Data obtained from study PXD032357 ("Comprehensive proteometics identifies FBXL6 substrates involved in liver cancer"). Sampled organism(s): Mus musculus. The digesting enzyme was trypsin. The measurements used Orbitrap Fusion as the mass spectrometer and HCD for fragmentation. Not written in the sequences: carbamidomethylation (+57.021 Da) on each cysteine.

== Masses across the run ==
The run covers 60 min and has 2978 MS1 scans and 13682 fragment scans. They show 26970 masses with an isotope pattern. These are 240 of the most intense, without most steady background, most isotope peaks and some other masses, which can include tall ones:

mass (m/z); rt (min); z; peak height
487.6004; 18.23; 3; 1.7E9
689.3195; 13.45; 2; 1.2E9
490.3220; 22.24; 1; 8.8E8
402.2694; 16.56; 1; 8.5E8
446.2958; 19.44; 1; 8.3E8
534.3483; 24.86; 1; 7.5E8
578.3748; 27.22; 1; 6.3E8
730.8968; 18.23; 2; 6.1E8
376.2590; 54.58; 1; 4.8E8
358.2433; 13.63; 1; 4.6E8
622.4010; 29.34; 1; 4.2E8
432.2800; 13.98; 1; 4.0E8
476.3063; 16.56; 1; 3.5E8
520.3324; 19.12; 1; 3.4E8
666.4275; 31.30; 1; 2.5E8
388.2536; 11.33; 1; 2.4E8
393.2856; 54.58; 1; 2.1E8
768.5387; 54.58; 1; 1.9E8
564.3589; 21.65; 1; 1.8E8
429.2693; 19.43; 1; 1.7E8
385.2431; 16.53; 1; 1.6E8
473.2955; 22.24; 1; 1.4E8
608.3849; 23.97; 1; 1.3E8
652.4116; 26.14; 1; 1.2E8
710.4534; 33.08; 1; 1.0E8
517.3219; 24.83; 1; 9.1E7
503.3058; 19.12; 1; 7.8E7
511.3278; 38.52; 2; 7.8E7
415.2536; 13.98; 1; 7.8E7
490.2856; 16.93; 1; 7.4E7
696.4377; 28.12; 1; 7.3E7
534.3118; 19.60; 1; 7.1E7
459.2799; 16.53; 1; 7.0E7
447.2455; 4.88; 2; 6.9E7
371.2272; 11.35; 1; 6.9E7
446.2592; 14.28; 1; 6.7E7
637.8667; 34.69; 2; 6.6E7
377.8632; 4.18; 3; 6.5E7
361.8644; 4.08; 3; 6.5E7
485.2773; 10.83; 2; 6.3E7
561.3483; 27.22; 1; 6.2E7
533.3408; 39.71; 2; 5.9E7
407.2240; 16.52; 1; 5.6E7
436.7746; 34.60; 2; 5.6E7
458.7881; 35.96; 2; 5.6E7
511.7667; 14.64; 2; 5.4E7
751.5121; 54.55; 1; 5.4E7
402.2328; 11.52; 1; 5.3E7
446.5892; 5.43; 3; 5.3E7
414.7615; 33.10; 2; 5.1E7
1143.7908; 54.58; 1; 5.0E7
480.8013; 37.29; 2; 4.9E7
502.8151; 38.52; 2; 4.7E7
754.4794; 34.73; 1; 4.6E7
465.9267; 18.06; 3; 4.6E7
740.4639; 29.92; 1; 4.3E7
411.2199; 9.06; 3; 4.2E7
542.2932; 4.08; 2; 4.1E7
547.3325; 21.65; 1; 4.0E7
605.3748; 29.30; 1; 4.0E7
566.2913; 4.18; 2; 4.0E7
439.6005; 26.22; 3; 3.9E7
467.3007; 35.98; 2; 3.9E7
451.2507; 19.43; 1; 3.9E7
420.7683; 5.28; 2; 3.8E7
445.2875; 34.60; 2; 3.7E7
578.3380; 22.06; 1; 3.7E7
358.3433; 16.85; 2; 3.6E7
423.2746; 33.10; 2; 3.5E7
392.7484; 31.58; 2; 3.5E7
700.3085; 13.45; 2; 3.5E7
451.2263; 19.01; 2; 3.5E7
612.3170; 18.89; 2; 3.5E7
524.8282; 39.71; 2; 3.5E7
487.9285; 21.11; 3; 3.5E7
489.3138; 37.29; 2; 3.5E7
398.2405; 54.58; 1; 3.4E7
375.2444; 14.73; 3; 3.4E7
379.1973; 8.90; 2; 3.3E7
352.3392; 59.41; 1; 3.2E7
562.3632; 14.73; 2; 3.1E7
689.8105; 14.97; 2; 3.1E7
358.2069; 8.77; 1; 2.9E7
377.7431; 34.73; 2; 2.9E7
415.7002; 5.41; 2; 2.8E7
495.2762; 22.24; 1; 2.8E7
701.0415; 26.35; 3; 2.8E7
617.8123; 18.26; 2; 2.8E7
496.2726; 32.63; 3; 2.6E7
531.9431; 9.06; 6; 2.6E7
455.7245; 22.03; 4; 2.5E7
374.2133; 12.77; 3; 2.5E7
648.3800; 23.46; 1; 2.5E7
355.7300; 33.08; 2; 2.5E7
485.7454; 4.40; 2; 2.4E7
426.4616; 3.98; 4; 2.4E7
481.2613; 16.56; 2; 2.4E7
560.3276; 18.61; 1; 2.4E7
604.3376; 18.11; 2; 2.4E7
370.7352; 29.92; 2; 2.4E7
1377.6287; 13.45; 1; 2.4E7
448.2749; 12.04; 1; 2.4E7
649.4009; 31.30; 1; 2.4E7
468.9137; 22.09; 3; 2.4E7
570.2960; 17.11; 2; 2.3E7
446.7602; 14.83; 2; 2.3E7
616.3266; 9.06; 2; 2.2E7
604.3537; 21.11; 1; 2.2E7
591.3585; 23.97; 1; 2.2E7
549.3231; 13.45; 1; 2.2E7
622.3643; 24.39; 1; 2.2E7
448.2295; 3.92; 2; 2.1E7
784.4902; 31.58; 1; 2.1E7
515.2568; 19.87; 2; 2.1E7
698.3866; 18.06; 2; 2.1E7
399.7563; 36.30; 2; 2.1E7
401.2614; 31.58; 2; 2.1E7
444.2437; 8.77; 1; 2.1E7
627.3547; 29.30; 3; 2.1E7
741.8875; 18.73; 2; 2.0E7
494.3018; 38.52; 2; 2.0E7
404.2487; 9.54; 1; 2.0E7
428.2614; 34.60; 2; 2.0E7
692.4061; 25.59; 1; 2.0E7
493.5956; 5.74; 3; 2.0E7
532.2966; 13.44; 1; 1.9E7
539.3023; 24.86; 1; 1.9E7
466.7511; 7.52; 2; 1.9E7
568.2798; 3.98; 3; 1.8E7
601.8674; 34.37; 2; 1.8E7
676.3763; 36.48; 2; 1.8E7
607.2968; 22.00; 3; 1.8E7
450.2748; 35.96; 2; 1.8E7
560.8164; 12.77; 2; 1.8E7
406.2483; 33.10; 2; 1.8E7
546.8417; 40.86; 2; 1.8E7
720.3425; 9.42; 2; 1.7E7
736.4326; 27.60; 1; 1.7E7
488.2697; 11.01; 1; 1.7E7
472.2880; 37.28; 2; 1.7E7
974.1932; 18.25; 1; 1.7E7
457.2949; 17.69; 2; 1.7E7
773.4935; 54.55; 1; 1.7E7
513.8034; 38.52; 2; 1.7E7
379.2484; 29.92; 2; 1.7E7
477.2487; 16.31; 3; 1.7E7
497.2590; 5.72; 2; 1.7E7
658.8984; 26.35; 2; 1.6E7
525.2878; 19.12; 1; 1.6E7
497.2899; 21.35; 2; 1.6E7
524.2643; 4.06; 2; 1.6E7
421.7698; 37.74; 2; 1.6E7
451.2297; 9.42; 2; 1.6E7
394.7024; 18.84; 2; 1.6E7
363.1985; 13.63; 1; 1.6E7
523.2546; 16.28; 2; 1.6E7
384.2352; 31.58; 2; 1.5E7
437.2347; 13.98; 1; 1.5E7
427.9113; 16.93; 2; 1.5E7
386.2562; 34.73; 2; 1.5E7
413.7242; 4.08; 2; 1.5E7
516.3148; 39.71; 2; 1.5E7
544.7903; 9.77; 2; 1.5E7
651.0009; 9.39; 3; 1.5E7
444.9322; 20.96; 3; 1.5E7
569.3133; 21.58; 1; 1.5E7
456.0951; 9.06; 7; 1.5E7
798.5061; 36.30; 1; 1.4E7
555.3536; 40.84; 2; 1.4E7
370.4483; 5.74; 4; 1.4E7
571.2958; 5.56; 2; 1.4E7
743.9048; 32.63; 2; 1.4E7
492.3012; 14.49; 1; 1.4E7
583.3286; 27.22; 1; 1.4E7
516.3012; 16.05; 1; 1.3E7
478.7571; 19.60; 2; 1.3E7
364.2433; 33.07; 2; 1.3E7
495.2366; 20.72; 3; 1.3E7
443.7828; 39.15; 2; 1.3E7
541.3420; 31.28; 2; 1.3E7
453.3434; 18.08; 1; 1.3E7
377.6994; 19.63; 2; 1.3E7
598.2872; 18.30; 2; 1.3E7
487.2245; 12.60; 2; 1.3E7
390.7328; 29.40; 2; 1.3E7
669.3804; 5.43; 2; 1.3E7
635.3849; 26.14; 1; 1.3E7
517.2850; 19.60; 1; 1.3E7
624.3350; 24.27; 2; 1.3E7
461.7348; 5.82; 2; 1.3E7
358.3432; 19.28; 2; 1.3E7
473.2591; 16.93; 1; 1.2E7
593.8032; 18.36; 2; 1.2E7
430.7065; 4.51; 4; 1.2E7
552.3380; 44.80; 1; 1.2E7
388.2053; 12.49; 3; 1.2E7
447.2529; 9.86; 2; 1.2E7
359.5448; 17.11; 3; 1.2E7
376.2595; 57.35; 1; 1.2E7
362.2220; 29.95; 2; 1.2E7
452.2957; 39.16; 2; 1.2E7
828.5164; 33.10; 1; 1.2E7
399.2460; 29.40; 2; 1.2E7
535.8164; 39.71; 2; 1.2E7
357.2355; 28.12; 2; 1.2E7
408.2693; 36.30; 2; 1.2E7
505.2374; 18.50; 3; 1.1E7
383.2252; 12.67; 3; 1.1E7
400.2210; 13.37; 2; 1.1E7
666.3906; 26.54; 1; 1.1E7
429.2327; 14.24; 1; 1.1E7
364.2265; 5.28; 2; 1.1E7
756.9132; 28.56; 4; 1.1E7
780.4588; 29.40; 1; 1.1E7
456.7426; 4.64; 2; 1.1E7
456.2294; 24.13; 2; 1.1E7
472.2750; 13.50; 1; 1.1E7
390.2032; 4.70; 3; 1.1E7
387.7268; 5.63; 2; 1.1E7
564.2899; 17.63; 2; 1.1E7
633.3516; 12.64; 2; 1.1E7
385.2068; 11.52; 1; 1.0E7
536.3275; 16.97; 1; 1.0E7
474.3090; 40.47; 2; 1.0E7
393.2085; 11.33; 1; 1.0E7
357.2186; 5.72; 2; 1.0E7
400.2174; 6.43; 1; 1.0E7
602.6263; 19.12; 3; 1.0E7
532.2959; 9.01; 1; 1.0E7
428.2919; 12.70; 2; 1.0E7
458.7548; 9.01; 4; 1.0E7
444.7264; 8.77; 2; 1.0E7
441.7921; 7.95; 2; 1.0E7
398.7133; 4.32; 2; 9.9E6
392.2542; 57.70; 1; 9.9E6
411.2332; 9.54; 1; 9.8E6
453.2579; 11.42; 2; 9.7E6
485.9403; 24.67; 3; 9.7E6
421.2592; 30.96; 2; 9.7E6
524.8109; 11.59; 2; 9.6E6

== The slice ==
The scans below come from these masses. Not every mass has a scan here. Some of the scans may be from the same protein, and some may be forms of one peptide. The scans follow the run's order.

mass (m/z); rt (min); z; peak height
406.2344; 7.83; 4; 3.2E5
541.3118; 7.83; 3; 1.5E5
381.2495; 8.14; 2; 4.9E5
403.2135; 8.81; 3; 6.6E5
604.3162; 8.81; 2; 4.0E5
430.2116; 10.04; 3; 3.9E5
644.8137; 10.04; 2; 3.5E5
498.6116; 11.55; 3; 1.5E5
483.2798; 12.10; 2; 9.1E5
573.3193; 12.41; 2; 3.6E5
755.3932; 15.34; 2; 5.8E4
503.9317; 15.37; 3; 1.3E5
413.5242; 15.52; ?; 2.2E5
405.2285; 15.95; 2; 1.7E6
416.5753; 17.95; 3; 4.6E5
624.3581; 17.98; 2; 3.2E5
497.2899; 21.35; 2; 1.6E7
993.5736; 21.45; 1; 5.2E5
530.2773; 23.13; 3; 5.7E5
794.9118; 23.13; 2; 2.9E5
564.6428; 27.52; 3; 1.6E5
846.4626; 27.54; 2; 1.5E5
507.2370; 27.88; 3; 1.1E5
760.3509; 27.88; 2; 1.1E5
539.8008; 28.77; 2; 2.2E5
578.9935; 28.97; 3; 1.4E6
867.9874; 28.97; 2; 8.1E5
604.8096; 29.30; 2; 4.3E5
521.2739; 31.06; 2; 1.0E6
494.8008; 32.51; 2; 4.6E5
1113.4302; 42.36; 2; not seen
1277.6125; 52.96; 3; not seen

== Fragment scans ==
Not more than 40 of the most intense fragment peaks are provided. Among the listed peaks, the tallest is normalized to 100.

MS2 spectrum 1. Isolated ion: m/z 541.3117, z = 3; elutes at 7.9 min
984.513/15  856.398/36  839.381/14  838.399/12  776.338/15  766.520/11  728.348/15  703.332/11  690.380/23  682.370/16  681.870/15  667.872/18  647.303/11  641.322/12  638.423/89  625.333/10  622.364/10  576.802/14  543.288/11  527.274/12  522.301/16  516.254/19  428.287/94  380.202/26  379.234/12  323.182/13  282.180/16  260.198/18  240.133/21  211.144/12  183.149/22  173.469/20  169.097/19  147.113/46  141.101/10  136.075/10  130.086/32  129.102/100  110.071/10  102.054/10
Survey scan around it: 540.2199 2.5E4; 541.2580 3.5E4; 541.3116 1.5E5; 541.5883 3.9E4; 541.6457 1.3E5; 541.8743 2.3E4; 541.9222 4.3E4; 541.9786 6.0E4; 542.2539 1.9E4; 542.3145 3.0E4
First choice: K(+114.04)HFNSQKPIPAIK (99%)
Marked peaks:
110.071  Imm-H
129.102  y1-H2O
130.086  y1-NH3
141.101  internal PA-CO
147.113  y1
169.097  internal PA
183.149  internal PI-CO
211.144  internal PI
260.198  y2
282.180  internal IPA
379.234  internal PIPA
380.202  b2
428.287  y4
527.274  b3
638.423  y6
641.322  b4
681.870  b11++
682.370  b11++ isotope
728.348  b5
766.520  y7
838.399  b6-H2O
839.381  b6-NH3
856.398  b6
984.513  b7

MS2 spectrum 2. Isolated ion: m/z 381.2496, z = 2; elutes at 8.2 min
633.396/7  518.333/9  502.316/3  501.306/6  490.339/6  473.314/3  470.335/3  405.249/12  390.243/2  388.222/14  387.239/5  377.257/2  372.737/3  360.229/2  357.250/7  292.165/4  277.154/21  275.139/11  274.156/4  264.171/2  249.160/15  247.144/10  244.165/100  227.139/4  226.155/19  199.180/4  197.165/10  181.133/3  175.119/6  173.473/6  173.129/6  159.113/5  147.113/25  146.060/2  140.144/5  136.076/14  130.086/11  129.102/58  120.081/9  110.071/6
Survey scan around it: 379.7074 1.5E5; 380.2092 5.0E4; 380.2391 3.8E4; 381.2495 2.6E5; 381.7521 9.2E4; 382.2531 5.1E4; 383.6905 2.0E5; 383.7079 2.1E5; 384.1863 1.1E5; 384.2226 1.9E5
First choice: PPPLLPK (25%); or PPPIIPK (25%)
Marked peaks (first sequence):
129.102  y1-H2O
130.086  y1-NH3
147.113  y1
226.155  y2-H2O
227.139  y2-NH3
244.165  y2
264.171  a3
274.156  b3-H2O
292.165  b3
357.250  y3
372.737  prec-NH3++
377.257  a4
387.239  b4-H2O
405.249  b4
470.335  y4
490.339  a5
518.333  b5

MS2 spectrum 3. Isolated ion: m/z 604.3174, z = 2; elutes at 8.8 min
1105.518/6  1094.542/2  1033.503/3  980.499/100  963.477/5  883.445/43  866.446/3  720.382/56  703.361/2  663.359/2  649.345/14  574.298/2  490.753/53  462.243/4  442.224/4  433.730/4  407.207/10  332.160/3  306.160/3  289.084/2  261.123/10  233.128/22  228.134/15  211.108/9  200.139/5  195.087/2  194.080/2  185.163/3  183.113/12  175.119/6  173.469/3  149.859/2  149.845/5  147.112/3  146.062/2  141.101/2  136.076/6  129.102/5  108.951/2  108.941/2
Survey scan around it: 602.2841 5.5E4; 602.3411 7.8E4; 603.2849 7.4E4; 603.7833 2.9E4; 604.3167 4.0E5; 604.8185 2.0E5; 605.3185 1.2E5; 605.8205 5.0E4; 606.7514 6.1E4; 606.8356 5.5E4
First choice: LNPYAK(+114.04)TMR (99%)
Marked peaks:
136.076  Imm-Y
175.119  y1
200.139  a2
211.108  b2-NH3
228.134  b2
233.128  internal PY-CO
261.123  internal PY
306.160  y2
332.160  internal PYA
407.207  y3
442.224  y6++
490.753  y7++
574.298  internal PYAK(+114.04)
649.345  y4
703.361  y5-NH3
720.382  y5
883.445  y6
963.477  y7-NH3
980.499  y7
1094.542  y8

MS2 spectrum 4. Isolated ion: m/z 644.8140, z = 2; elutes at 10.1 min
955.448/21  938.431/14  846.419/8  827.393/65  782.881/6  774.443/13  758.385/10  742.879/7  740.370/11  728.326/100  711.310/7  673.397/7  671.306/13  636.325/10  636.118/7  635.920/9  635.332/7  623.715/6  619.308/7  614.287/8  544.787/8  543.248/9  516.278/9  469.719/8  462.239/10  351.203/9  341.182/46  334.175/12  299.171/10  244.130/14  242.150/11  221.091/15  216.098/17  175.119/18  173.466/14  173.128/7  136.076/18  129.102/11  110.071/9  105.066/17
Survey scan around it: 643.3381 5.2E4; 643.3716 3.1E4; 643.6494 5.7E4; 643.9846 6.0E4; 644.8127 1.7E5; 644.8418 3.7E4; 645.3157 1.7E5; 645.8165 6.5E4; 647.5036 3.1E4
First choice: YGLQVGGAACHR (99%)
Marked peaks:
110.071  Imm-H
136.076  Imm-Y
175.119  y1
221.091  b2
242.150  internal LQ
299.171  internal GLQ
334.175  b3
462.239  b4
469.719  y9-NH3++
543.248  y4
614.287  y5
671.306  y6
711.310  y7-NH3
728.326  y7
827.393  y8
938.431  y9-NH3
955.448  y9

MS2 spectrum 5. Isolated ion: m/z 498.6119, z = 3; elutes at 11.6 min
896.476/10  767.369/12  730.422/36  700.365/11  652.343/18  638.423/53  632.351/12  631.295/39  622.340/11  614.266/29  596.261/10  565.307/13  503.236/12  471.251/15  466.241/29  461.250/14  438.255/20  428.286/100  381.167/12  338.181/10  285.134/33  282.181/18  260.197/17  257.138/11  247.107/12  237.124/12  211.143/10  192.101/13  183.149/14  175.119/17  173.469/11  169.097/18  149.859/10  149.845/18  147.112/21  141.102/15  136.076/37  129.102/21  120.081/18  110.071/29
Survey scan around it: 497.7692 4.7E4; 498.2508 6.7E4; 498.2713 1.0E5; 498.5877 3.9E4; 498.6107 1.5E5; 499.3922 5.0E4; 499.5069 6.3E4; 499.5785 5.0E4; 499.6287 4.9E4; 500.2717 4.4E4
Against scan 1, this peptide measures about 128.10 Da lighter. Shared peaks include that scan's y1, y2, y4 and y6.
First choice: HFNSQK(+114.04)PIPAIK (99%)
Marked peaks:
110.071  Imm-H
120.081  Imm-F
129.102  y1-H2O
141.102  internal PA-CO
147.112  y1
169.097  internal PA
183.149  internal PI-CO
211.143  internal PI
257.138  a2
260.197  y2
282.181  internal IPA
285.134  b2
381.167  b3-H2O
428.286  y4
596.261  b5-H2O
614.266  b5
638.423  y6

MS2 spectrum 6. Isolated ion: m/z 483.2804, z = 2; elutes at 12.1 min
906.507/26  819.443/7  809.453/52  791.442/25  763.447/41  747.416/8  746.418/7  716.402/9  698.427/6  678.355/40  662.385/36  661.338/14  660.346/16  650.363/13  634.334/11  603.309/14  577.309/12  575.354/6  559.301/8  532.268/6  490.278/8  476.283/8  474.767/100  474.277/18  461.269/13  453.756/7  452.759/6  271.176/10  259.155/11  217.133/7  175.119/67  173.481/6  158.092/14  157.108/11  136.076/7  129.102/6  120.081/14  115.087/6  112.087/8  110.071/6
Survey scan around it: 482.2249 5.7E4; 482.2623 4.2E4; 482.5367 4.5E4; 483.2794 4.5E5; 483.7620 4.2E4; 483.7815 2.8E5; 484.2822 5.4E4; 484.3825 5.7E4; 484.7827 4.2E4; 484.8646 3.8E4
First choice: RFSVSTLR (99%)
Marked peaks:
112.087  Imm-R-NH3
120.081  Imm-F
157.108  y1-H2O
158.092  y1-NH3
175.119  y1
271.176  y2-NH3
474.277  prec-H2O++
474.767  prec-NH3++
476.283  y4
490.278  b4
559.301  b5-H2O
575.354  y5
577.309  b5
650.363  a6
660.346  b6-H2O
662.385  y6
678.355  b6
763.447  a7
791.442  b7
809.453  y7

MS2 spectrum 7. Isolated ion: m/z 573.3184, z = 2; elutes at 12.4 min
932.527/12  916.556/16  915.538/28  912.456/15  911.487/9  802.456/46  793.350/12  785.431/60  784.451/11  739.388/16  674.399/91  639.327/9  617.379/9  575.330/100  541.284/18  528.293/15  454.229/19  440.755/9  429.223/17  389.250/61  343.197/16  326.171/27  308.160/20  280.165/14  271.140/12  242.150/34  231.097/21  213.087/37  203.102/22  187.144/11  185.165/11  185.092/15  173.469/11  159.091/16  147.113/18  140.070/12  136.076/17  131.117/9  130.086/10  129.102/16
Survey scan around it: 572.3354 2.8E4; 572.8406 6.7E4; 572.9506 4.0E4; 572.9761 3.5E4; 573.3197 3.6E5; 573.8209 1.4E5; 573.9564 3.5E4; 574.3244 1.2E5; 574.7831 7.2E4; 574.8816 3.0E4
First choice: ETLQVWK(+114.04)K (99%)
Marked peaks:
129.102  y1-H2O
130.086  y1-NH3
147.113  y1
159.091  Imm-W
203.102  a2
213.087  b2-H2O
231.097  b2
242.150  internal LQ
326.171  b3-H2O
343.197  internal TLQ
389.250  y2
429.223  internal WK(+114.04)
454.229  b4-H2O
528.293  internal VWK(+114.04)
575.330  y3
674.399  y4
785.431  y5-NH3
802.456  y5
915.538  y6

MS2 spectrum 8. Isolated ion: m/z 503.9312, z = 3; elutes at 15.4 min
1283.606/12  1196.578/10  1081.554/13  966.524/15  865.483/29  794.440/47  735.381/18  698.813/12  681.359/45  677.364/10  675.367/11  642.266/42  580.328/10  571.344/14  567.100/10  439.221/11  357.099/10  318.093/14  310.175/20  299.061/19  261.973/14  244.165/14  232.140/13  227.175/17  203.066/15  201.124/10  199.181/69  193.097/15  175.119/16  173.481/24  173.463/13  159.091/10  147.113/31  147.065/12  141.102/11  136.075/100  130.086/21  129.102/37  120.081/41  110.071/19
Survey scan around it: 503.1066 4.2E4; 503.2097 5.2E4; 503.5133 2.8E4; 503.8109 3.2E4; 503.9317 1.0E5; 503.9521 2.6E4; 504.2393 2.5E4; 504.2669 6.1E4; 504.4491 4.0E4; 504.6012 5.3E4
First choice: ILSDDTALK(+114.04)EYK (99%)
Marked peaks:
129.102  y1-H2O
130.086  y1-NH3
136.075  Imm-Y
147.113  y1
199.181  a2
201.124  internal LS
203.066  internal SD
227.175  b2
310.175  y2
318.093  internal SDD
439.221  y3
681.359  y4
794.440  y5
865.483  y6
966.524  y7
1081.554  y8
1196.578  y9
1283.606  y10

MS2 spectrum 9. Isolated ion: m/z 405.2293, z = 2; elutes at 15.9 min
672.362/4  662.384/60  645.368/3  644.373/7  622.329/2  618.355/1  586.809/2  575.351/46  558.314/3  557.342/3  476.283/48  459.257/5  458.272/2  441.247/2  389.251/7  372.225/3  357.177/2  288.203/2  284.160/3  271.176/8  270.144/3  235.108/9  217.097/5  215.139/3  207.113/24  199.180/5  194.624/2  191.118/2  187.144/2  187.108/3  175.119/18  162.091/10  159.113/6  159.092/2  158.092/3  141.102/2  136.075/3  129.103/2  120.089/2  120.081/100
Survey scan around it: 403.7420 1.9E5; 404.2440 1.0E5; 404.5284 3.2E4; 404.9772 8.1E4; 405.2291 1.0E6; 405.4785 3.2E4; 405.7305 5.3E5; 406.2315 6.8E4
Against scan 6, this peptide measures about 156.10 Da lighter. Recurring here: that scan's y1, y4, y5 and y6.
First choice: FSVSTLR (99%)
Marked peaks:
120.081  Imm-F
158.092  y1-NH3
159.113  internal SV-CO
175.119  y1
187.108  internal SV
187.144  internal TL-CO
207.113  a2
215.139  internal TL
217.097  b2-H2O
235.108  b2
271.176  y2-NH3
288.203  y2
372.225  y3-NH3
389.251  y3
458.272  y4-H2O
459.257  y4-NH3
476.283  y4
557.342  y5-H2O
575.351  y5
644.373  y6-H2O
662.384  y6

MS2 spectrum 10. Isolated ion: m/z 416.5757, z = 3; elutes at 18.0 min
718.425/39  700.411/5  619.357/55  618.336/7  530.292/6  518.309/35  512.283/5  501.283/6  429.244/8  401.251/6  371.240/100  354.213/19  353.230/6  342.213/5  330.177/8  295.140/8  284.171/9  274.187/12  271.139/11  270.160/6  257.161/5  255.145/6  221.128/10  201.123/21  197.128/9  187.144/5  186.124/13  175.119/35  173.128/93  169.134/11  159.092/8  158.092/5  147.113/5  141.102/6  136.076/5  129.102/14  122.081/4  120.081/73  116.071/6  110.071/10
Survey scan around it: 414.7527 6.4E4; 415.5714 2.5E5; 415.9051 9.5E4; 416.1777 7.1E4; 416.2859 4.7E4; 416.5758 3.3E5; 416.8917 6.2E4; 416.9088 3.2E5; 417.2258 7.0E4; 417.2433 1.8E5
First choice: SLSK(+114.04)VTFPVR (99%)
Marked peaks:
120.081  Imm-F
158.092  y1-NH3
169.134  internal PV-CO
173.128  a2
175.119  y1
186.124  y3++
197.128  internal PV
201.123  b2
257.161  y2-NH3
274.187  y2
330.177  internal SK(+114.04)
342.213  internal K(+114.04)V
353.230  y3-H2O
354.213  y3-NH3
371.240  y3
429.244  internal SK(+114.04)V
501.283  y4-NH3
512.283  b4-H2O
518.309  y4
530.292  b4
619.357  y5
700.411  y6-H2O
718.425  y6

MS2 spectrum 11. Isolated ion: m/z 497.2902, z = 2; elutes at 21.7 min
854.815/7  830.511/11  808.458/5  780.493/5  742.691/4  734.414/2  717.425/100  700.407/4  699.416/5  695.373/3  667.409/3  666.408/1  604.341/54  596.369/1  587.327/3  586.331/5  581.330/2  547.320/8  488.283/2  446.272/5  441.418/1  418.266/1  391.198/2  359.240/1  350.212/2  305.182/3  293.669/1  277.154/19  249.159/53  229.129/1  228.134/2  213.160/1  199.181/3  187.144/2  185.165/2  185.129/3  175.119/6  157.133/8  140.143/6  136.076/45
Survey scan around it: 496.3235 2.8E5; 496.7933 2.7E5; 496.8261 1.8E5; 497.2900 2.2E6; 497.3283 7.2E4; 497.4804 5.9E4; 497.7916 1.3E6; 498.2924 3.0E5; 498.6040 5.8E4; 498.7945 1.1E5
First choice: YLLGTSLAR (90%)
Marked peaks:
136.076  Imm-Y
175.119  y1
229.129  y2-NH3
249.159  a2
277.154  b2
293.669  y6-H2O++
350.212  y7-H2O++
359.240  y3
446.272  y4
488.283  prec-H2O++
547.320  y5
586.331  y6-H2O
604.341  y6
699.416  y7-H2O
717.425  y7
830.511  y8
Probably co-isolated: AILNYIASK (2+), giving b2 185.129, y3 305.182, y4 418.266, y5 581.330, y6 695.373, y7 808.458

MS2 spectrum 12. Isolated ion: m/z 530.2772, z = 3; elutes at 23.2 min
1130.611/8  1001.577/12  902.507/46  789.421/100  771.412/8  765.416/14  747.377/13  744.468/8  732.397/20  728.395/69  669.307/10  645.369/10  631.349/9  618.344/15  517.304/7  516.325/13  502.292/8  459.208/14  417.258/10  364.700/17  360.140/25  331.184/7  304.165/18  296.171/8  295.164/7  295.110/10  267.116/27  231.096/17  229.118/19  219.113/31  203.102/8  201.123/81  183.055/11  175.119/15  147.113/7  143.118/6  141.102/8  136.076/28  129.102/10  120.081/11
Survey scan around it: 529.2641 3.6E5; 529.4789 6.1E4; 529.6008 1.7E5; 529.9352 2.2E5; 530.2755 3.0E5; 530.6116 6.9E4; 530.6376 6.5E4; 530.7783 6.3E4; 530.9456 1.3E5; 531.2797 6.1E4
First choice: DLTEEVIGSEVK(+114.04)R (99%)
Marked peaks:
175.119  y1
201.123  a2
203.102  internal TE-CO
229.118  b2
231.096  internal TE
360.140  internal TEE
417.258  y2
459.208  b4
516.325  y3
645.369  y4
669.307  b6-H2O
728.395  y12-H2O++
732.397  y5
771.412  y6-H2O
789.421  y6
902.507  y7
1001.577  y8
1130.611  y9

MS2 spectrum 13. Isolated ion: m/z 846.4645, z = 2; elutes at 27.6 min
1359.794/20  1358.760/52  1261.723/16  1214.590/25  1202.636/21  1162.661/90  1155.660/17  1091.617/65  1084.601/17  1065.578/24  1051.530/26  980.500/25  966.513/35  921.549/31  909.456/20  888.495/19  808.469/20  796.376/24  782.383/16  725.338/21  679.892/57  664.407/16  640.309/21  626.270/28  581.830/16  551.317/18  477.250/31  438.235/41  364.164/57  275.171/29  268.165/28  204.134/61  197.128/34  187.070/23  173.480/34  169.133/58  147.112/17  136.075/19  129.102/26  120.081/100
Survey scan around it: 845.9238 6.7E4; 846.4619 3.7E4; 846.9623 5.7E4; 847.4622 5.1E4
First choice: DAFPVAGQK(+114.04)LIYAGK (90%)
Marked peaks:
120.081  Imm-F
129.102  y1-H2O
136.075  Imm-Y
147.112  y1
169.133  internal PV-CO
187.070  b2
197.128  internal PV
204.134  y2
268.165  internal PVA
275.171  y3
438.235  y4
551.317  y5
581.830  y10++
640.309  b7-H2O
664.407  y6
679.892  y12++
1091.617  y9
1162.661  y10
1261.723  y11
1358.760  y12

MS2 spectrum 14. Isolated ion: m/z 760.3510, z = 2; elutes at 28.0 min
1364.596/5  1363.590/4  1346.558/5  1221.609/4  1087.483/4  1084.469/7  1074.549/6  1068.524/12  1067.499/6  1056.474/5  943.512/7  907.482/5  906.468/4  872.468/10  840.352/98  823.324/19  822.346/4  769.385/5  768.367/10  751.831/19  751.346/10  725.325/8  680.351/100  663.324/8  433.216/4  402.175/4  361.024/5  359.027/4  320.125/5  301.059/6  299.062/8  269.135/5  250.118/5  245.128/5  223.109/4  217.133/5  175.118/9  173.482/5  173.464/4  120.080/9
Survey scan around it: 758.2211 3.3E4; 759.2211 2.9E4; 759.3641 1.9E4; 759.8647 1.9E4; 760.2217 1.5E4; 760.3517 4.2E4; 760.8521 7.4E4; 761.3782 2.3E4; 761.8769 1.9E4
First choice: RFEYEDPFFNR (99%)
Marked peaks:
120.080  Imm-F
175.118  y1
217.133  internal PF-CO
245.128  internal PF
433.216  b3
663.324  y5-NH3
680.351  y5
725.325  b5
751.346  prec-H2O++
751.831  prec-NH3++
822.346  b6-H2O
823.324  b6-NH3
840.352  b6
1056.474  a8
1084.469  b8
1087.483  y8
1346.558  y10-NH3
1363.590  y10
1364.596  y10 isotope

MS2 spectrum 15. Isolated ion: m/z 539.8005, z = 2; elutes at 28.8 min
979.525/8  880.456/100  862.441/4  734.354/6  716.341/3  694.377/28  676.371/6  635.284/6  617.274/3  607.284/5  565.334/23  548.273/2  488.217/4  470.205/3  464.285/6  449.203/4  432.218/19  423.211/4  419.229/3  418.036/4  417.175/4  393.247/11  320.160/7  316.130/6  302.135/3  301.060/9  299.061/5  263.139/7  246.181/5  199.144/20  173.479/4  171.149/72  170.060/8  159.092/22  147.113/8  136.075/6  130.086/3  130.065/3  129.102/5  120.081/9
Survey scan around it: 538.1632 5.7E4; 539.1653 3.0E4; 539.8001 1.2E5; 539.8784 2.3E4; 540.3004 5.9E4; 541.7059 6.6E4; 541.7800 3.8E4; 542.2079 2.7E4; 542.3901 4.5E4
First choice: VVWETAFVK (99%)
Marked peaks:
120.081  Imm-F
129.102  y1-H2O
130.086  y1-NH3
147.113  y1
159.092  Imm-W
171.149  a2
199.144  b2
246.181  y2
302.135  internal ETA
316.130  internal WE
320.160  internal TAF
393.247  y3
417.175  internal WET
419.229  internal TAFV
432.218  y7-NH3++
449.203  internal ETAF
464.285  y4
488.217  internal WETA
565.334  y5
676.371  y6-H2O
694.377  y6
862.441  y7-H2O
880.456  y7
979.525  y8

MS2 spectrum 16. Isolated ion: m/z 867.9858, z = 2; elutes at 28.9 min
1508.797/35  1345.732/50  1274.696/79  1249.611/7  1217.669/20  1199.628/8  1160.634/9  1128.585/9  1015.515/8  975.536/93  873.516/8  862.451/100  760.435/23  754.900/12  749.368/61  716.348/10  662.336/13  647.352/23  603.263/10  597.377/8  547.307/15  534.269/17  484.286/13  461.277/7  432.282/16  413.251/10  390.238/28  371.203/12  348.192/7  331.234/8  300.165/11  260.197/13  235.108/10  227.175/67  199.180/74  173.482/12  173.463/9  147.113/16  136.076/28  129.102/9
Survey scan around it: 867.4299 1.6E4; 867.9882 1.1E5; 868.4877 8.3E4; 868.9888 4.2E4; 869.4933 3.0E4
First choice: LIYAGK(+114.04)ILSDDTALK (99%)
Marked peaks:
129.102  y1-H2O
136.076  Imm-Y
147.113  y1
199.180  a2
227.175  b2
235.108  internal YA
260.197  y2
300.165  internal GK(+114.04)
331.234  y3
348.192  internal IYA
371.203  internal AGK(+114.04)
390.238  b3
413.251  internal GK(+114.04)I
432.282  y4
461.277  b4
484.286  internal AGK(+114.04)I
534.269  internal YAGK(+114.04)
547.307  y5
662.336  y6
749.368  y7
754.900  y13++
760.435  b6
862.451  y8
873.516  b7
975.536  y9
1217.669  y10
1274.696  y11
1345.732  y12
1508.797  y13

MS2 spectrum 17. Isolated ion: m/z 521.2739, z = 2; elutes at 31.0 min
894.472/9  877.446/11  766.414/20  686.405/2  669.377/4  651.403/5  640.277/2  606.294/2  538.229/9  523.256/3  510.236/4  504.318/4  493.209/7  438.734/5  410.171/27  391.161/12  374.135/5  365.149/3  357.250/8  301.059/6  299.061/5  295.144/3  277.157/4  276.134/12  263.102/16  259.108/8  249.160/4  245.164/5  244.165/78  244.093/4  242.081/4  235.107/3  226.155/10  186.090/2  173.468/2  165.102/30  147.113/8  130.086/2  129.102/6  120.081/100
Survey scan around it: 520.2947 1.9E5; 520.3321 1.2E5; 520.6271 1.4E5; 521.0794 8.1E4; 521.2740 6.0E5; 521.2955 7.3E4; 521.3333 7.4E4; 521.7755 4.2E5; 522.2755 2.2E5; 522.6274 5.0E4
First choice: FQDFFIPK (99%)
Marked peaks:
120.081  Imm-F
129.102  y1-H2O
130.086  y1-NH3
147.113  y1
226.155  y2-H2O
235.107  internal DF-CO
244.093  internal QD
244.165  y2
259.108  b2-NH3
263.102  internal DF
276.134  b2
295.144  internal FF
357.250  y3
374.135  b3-NH3
391.161  b3
410.171  internal DFF
438.734  y7-H2O++
504.318  y4
510.236  a4
523.256  internal DFFI
538.229  b4
766.414  y6
877.446  y7-NH3
894.472  y7

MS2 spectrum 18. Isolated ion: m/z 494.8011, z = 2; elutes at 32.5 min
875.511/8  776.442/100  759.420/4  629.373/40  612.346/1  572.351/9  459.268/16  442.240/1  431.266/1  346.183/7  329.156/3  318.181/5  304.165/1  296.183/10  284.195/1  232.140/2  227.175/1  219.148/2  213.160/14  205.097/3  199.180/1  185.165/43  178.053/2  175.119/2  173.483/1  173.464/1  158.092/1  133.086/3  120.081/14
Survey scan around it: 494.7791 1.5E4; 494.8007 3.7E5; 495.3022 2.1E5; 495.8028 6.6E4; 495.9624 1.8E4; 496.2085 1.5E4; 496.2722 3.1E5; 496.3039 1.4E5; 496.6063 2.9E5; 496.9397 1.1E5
First choice: LVFGLLNGR (99%)
Marked peaks:
120.081  Imm-F
158.092  y1-NH3
175.119  y1
185.165  a2
199.180  internal LL-CO
205.097  internal FG
213.160  b2
227.175  internal LL
232.140  y2
284.195  internal GLL
304.165  internal VFG
318.181  internal FGL
329.156  y3-NH3
346.183  y3
431.266  internal FGLL
442.240  y4-NH3
459.268  y4
572.351  y5
612.346  y6-NH3
629.373  y6
759.420  y7-NH3
776.442  y7
875.511  y8

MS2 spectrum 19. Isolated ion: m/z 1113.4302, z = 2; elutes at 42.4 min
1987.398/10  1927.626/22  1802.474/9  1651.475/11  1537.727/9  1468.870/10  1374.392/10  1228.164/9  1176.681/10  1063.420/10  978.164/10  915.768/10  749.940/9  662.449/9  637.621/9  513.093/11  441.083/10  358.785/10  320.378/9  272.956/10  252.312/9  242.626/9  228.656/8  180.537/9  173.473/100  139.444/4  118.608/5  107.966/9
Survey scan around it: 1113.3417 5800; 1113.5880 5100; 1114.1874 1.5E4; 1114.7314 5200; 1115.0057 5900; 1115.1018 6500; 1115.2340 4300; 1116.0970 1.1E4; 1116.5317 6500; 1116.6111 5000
First choice: unassigned

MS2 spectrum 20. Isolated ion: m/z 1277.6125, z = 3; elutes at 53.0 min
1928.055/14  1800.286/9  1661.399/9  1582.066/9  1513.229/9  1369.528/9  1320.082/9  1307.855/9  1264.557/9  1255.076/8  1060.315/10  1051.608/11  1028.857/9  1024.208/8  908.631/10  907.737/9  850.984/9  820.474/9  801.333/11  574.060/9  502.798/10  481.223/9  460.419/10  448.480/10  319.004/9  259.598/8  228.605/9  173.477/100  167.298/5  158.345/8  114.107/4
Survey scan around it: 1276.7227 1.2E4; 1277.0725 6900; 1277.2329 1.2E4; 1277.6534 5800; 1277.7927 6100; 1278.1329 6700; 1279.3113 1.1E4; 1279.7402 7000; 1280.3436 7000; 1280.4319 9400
First choice: no reliable match

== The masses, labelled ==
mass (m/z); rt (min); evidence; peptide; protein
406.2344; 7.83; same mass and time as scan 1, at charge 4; K(+114.04)HFNSQKPIPAIK; Dpyd
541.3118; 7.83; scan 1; K(+114.04)HFNSQKPIPAIK; Dpyd
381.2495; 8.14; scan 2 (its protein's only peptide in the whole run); PPPLLPK (only a guess); Ccnb3 (or a close relative), if the peptide is right (rests on one peptide)
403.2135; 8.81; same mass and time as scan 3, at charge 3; LNPYAK(+114.04)TMR; Rpl4
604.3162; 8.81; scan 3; LNPYAK(+114.04)TMR; Rpl4
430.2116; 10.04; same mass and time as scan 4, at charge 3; YGLQVGGAACHR; Qprt
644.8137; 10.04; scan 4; YGLQVGGAACHR; Qprt
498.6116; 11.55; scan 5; HFNSQK(+114.04)PIPAIK; Dpyd
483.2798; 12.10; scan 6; RFSVSTLR; Cyp2d26 (or a close relative)
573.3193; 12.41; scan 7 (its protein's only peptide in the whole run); ETLQVWK(+114.04)K; Renbp (rests on one peptide)
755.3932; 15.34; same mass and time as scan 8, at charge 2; ILSDDTALK(+114.04)EYK; Rad23b
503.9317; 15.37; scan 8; ILSDDTALK(+114.04)EYK; Rad23b
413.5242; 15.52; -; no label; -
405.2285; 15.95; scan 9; FSVSTLR; Cyp2d26 (or a close relative)
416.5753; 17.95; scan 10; SLSK(+114.04)VTFPVR; Pnp
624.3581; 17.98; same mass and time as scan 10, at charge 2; SLSK(+114.04)VTFPVR; Pnp
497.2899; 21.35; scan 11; YLLGTSLAR; Ass1
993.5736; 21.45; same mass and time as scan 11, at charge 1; YLLGTSLAR; Ass1
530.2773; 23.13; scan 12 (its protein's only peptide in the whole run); DLTEEVIGSEVK(+114.04)R; Neu3 (rests on one peptide)
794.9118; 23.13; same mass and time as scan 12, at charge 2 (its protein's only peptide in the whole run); DLTEEVIGSEVK(+114.04)R; Neu3 (rests on one peptide)
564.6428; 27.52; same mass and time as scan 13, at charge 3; DAFPVAGQK(+114.04)LIYAGK; Rad23b (or a close relative)
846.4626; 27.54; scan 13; DAFPVAGQK(+114.04)LIYAGK; Rad23b (or a close relative)
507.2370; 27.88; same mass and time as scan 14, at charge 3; RFEYEDPFFNR; Cyp2d26
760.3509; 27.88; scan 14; RFEYEDPFFNR; Cyp2d26
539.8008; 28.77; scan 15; VVWETAFVK; Aadac
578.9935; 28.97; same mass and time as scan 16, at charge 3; LIYAGK(+114.04)ILSDDTALK; Rad23b
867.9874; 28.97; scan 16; LIYAGK(+114.04)ILSDDTALK; Rad23b
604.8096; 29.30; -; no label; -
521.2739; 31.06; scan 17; FQDFFIPK; Cyp2d26
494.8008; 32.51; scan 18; LVFGLLNGR; Pnp
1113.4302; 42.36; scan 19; no label; -
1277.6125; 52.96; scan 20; no label; -

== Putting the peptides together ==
- Scans 1 and 5: 2 peptides of Dihydropyrimidine dehydrogenase [NADP(+)] (Dpyd, Q8CHR6). These scans cover residues 910-922 of its 1025 residues.
- Scans 6, 9, 14 and 17: 4 peptides of Cytochrome P450 2D26 (Cyp2d26, Q8CIM7). These scans cover residues 136-143, 197-207 and 387-394 of its 500 residues. 2 of the peptides could also come from a close relative.
- Scans 8, 13 and 16: 3 peptides of UV excision repair protein RAD23 homolog B (Rad23b, P54728). These scans cover residues 37-63 of its 416 residues. 1 of the peptides could also come from a close relative.
- Scans 10 and 18: 2 peptides of Purine nucleoside phosphorylase (Pnp, P23492). These scans cover residues 68-76 and 92-101 of its 289 residues.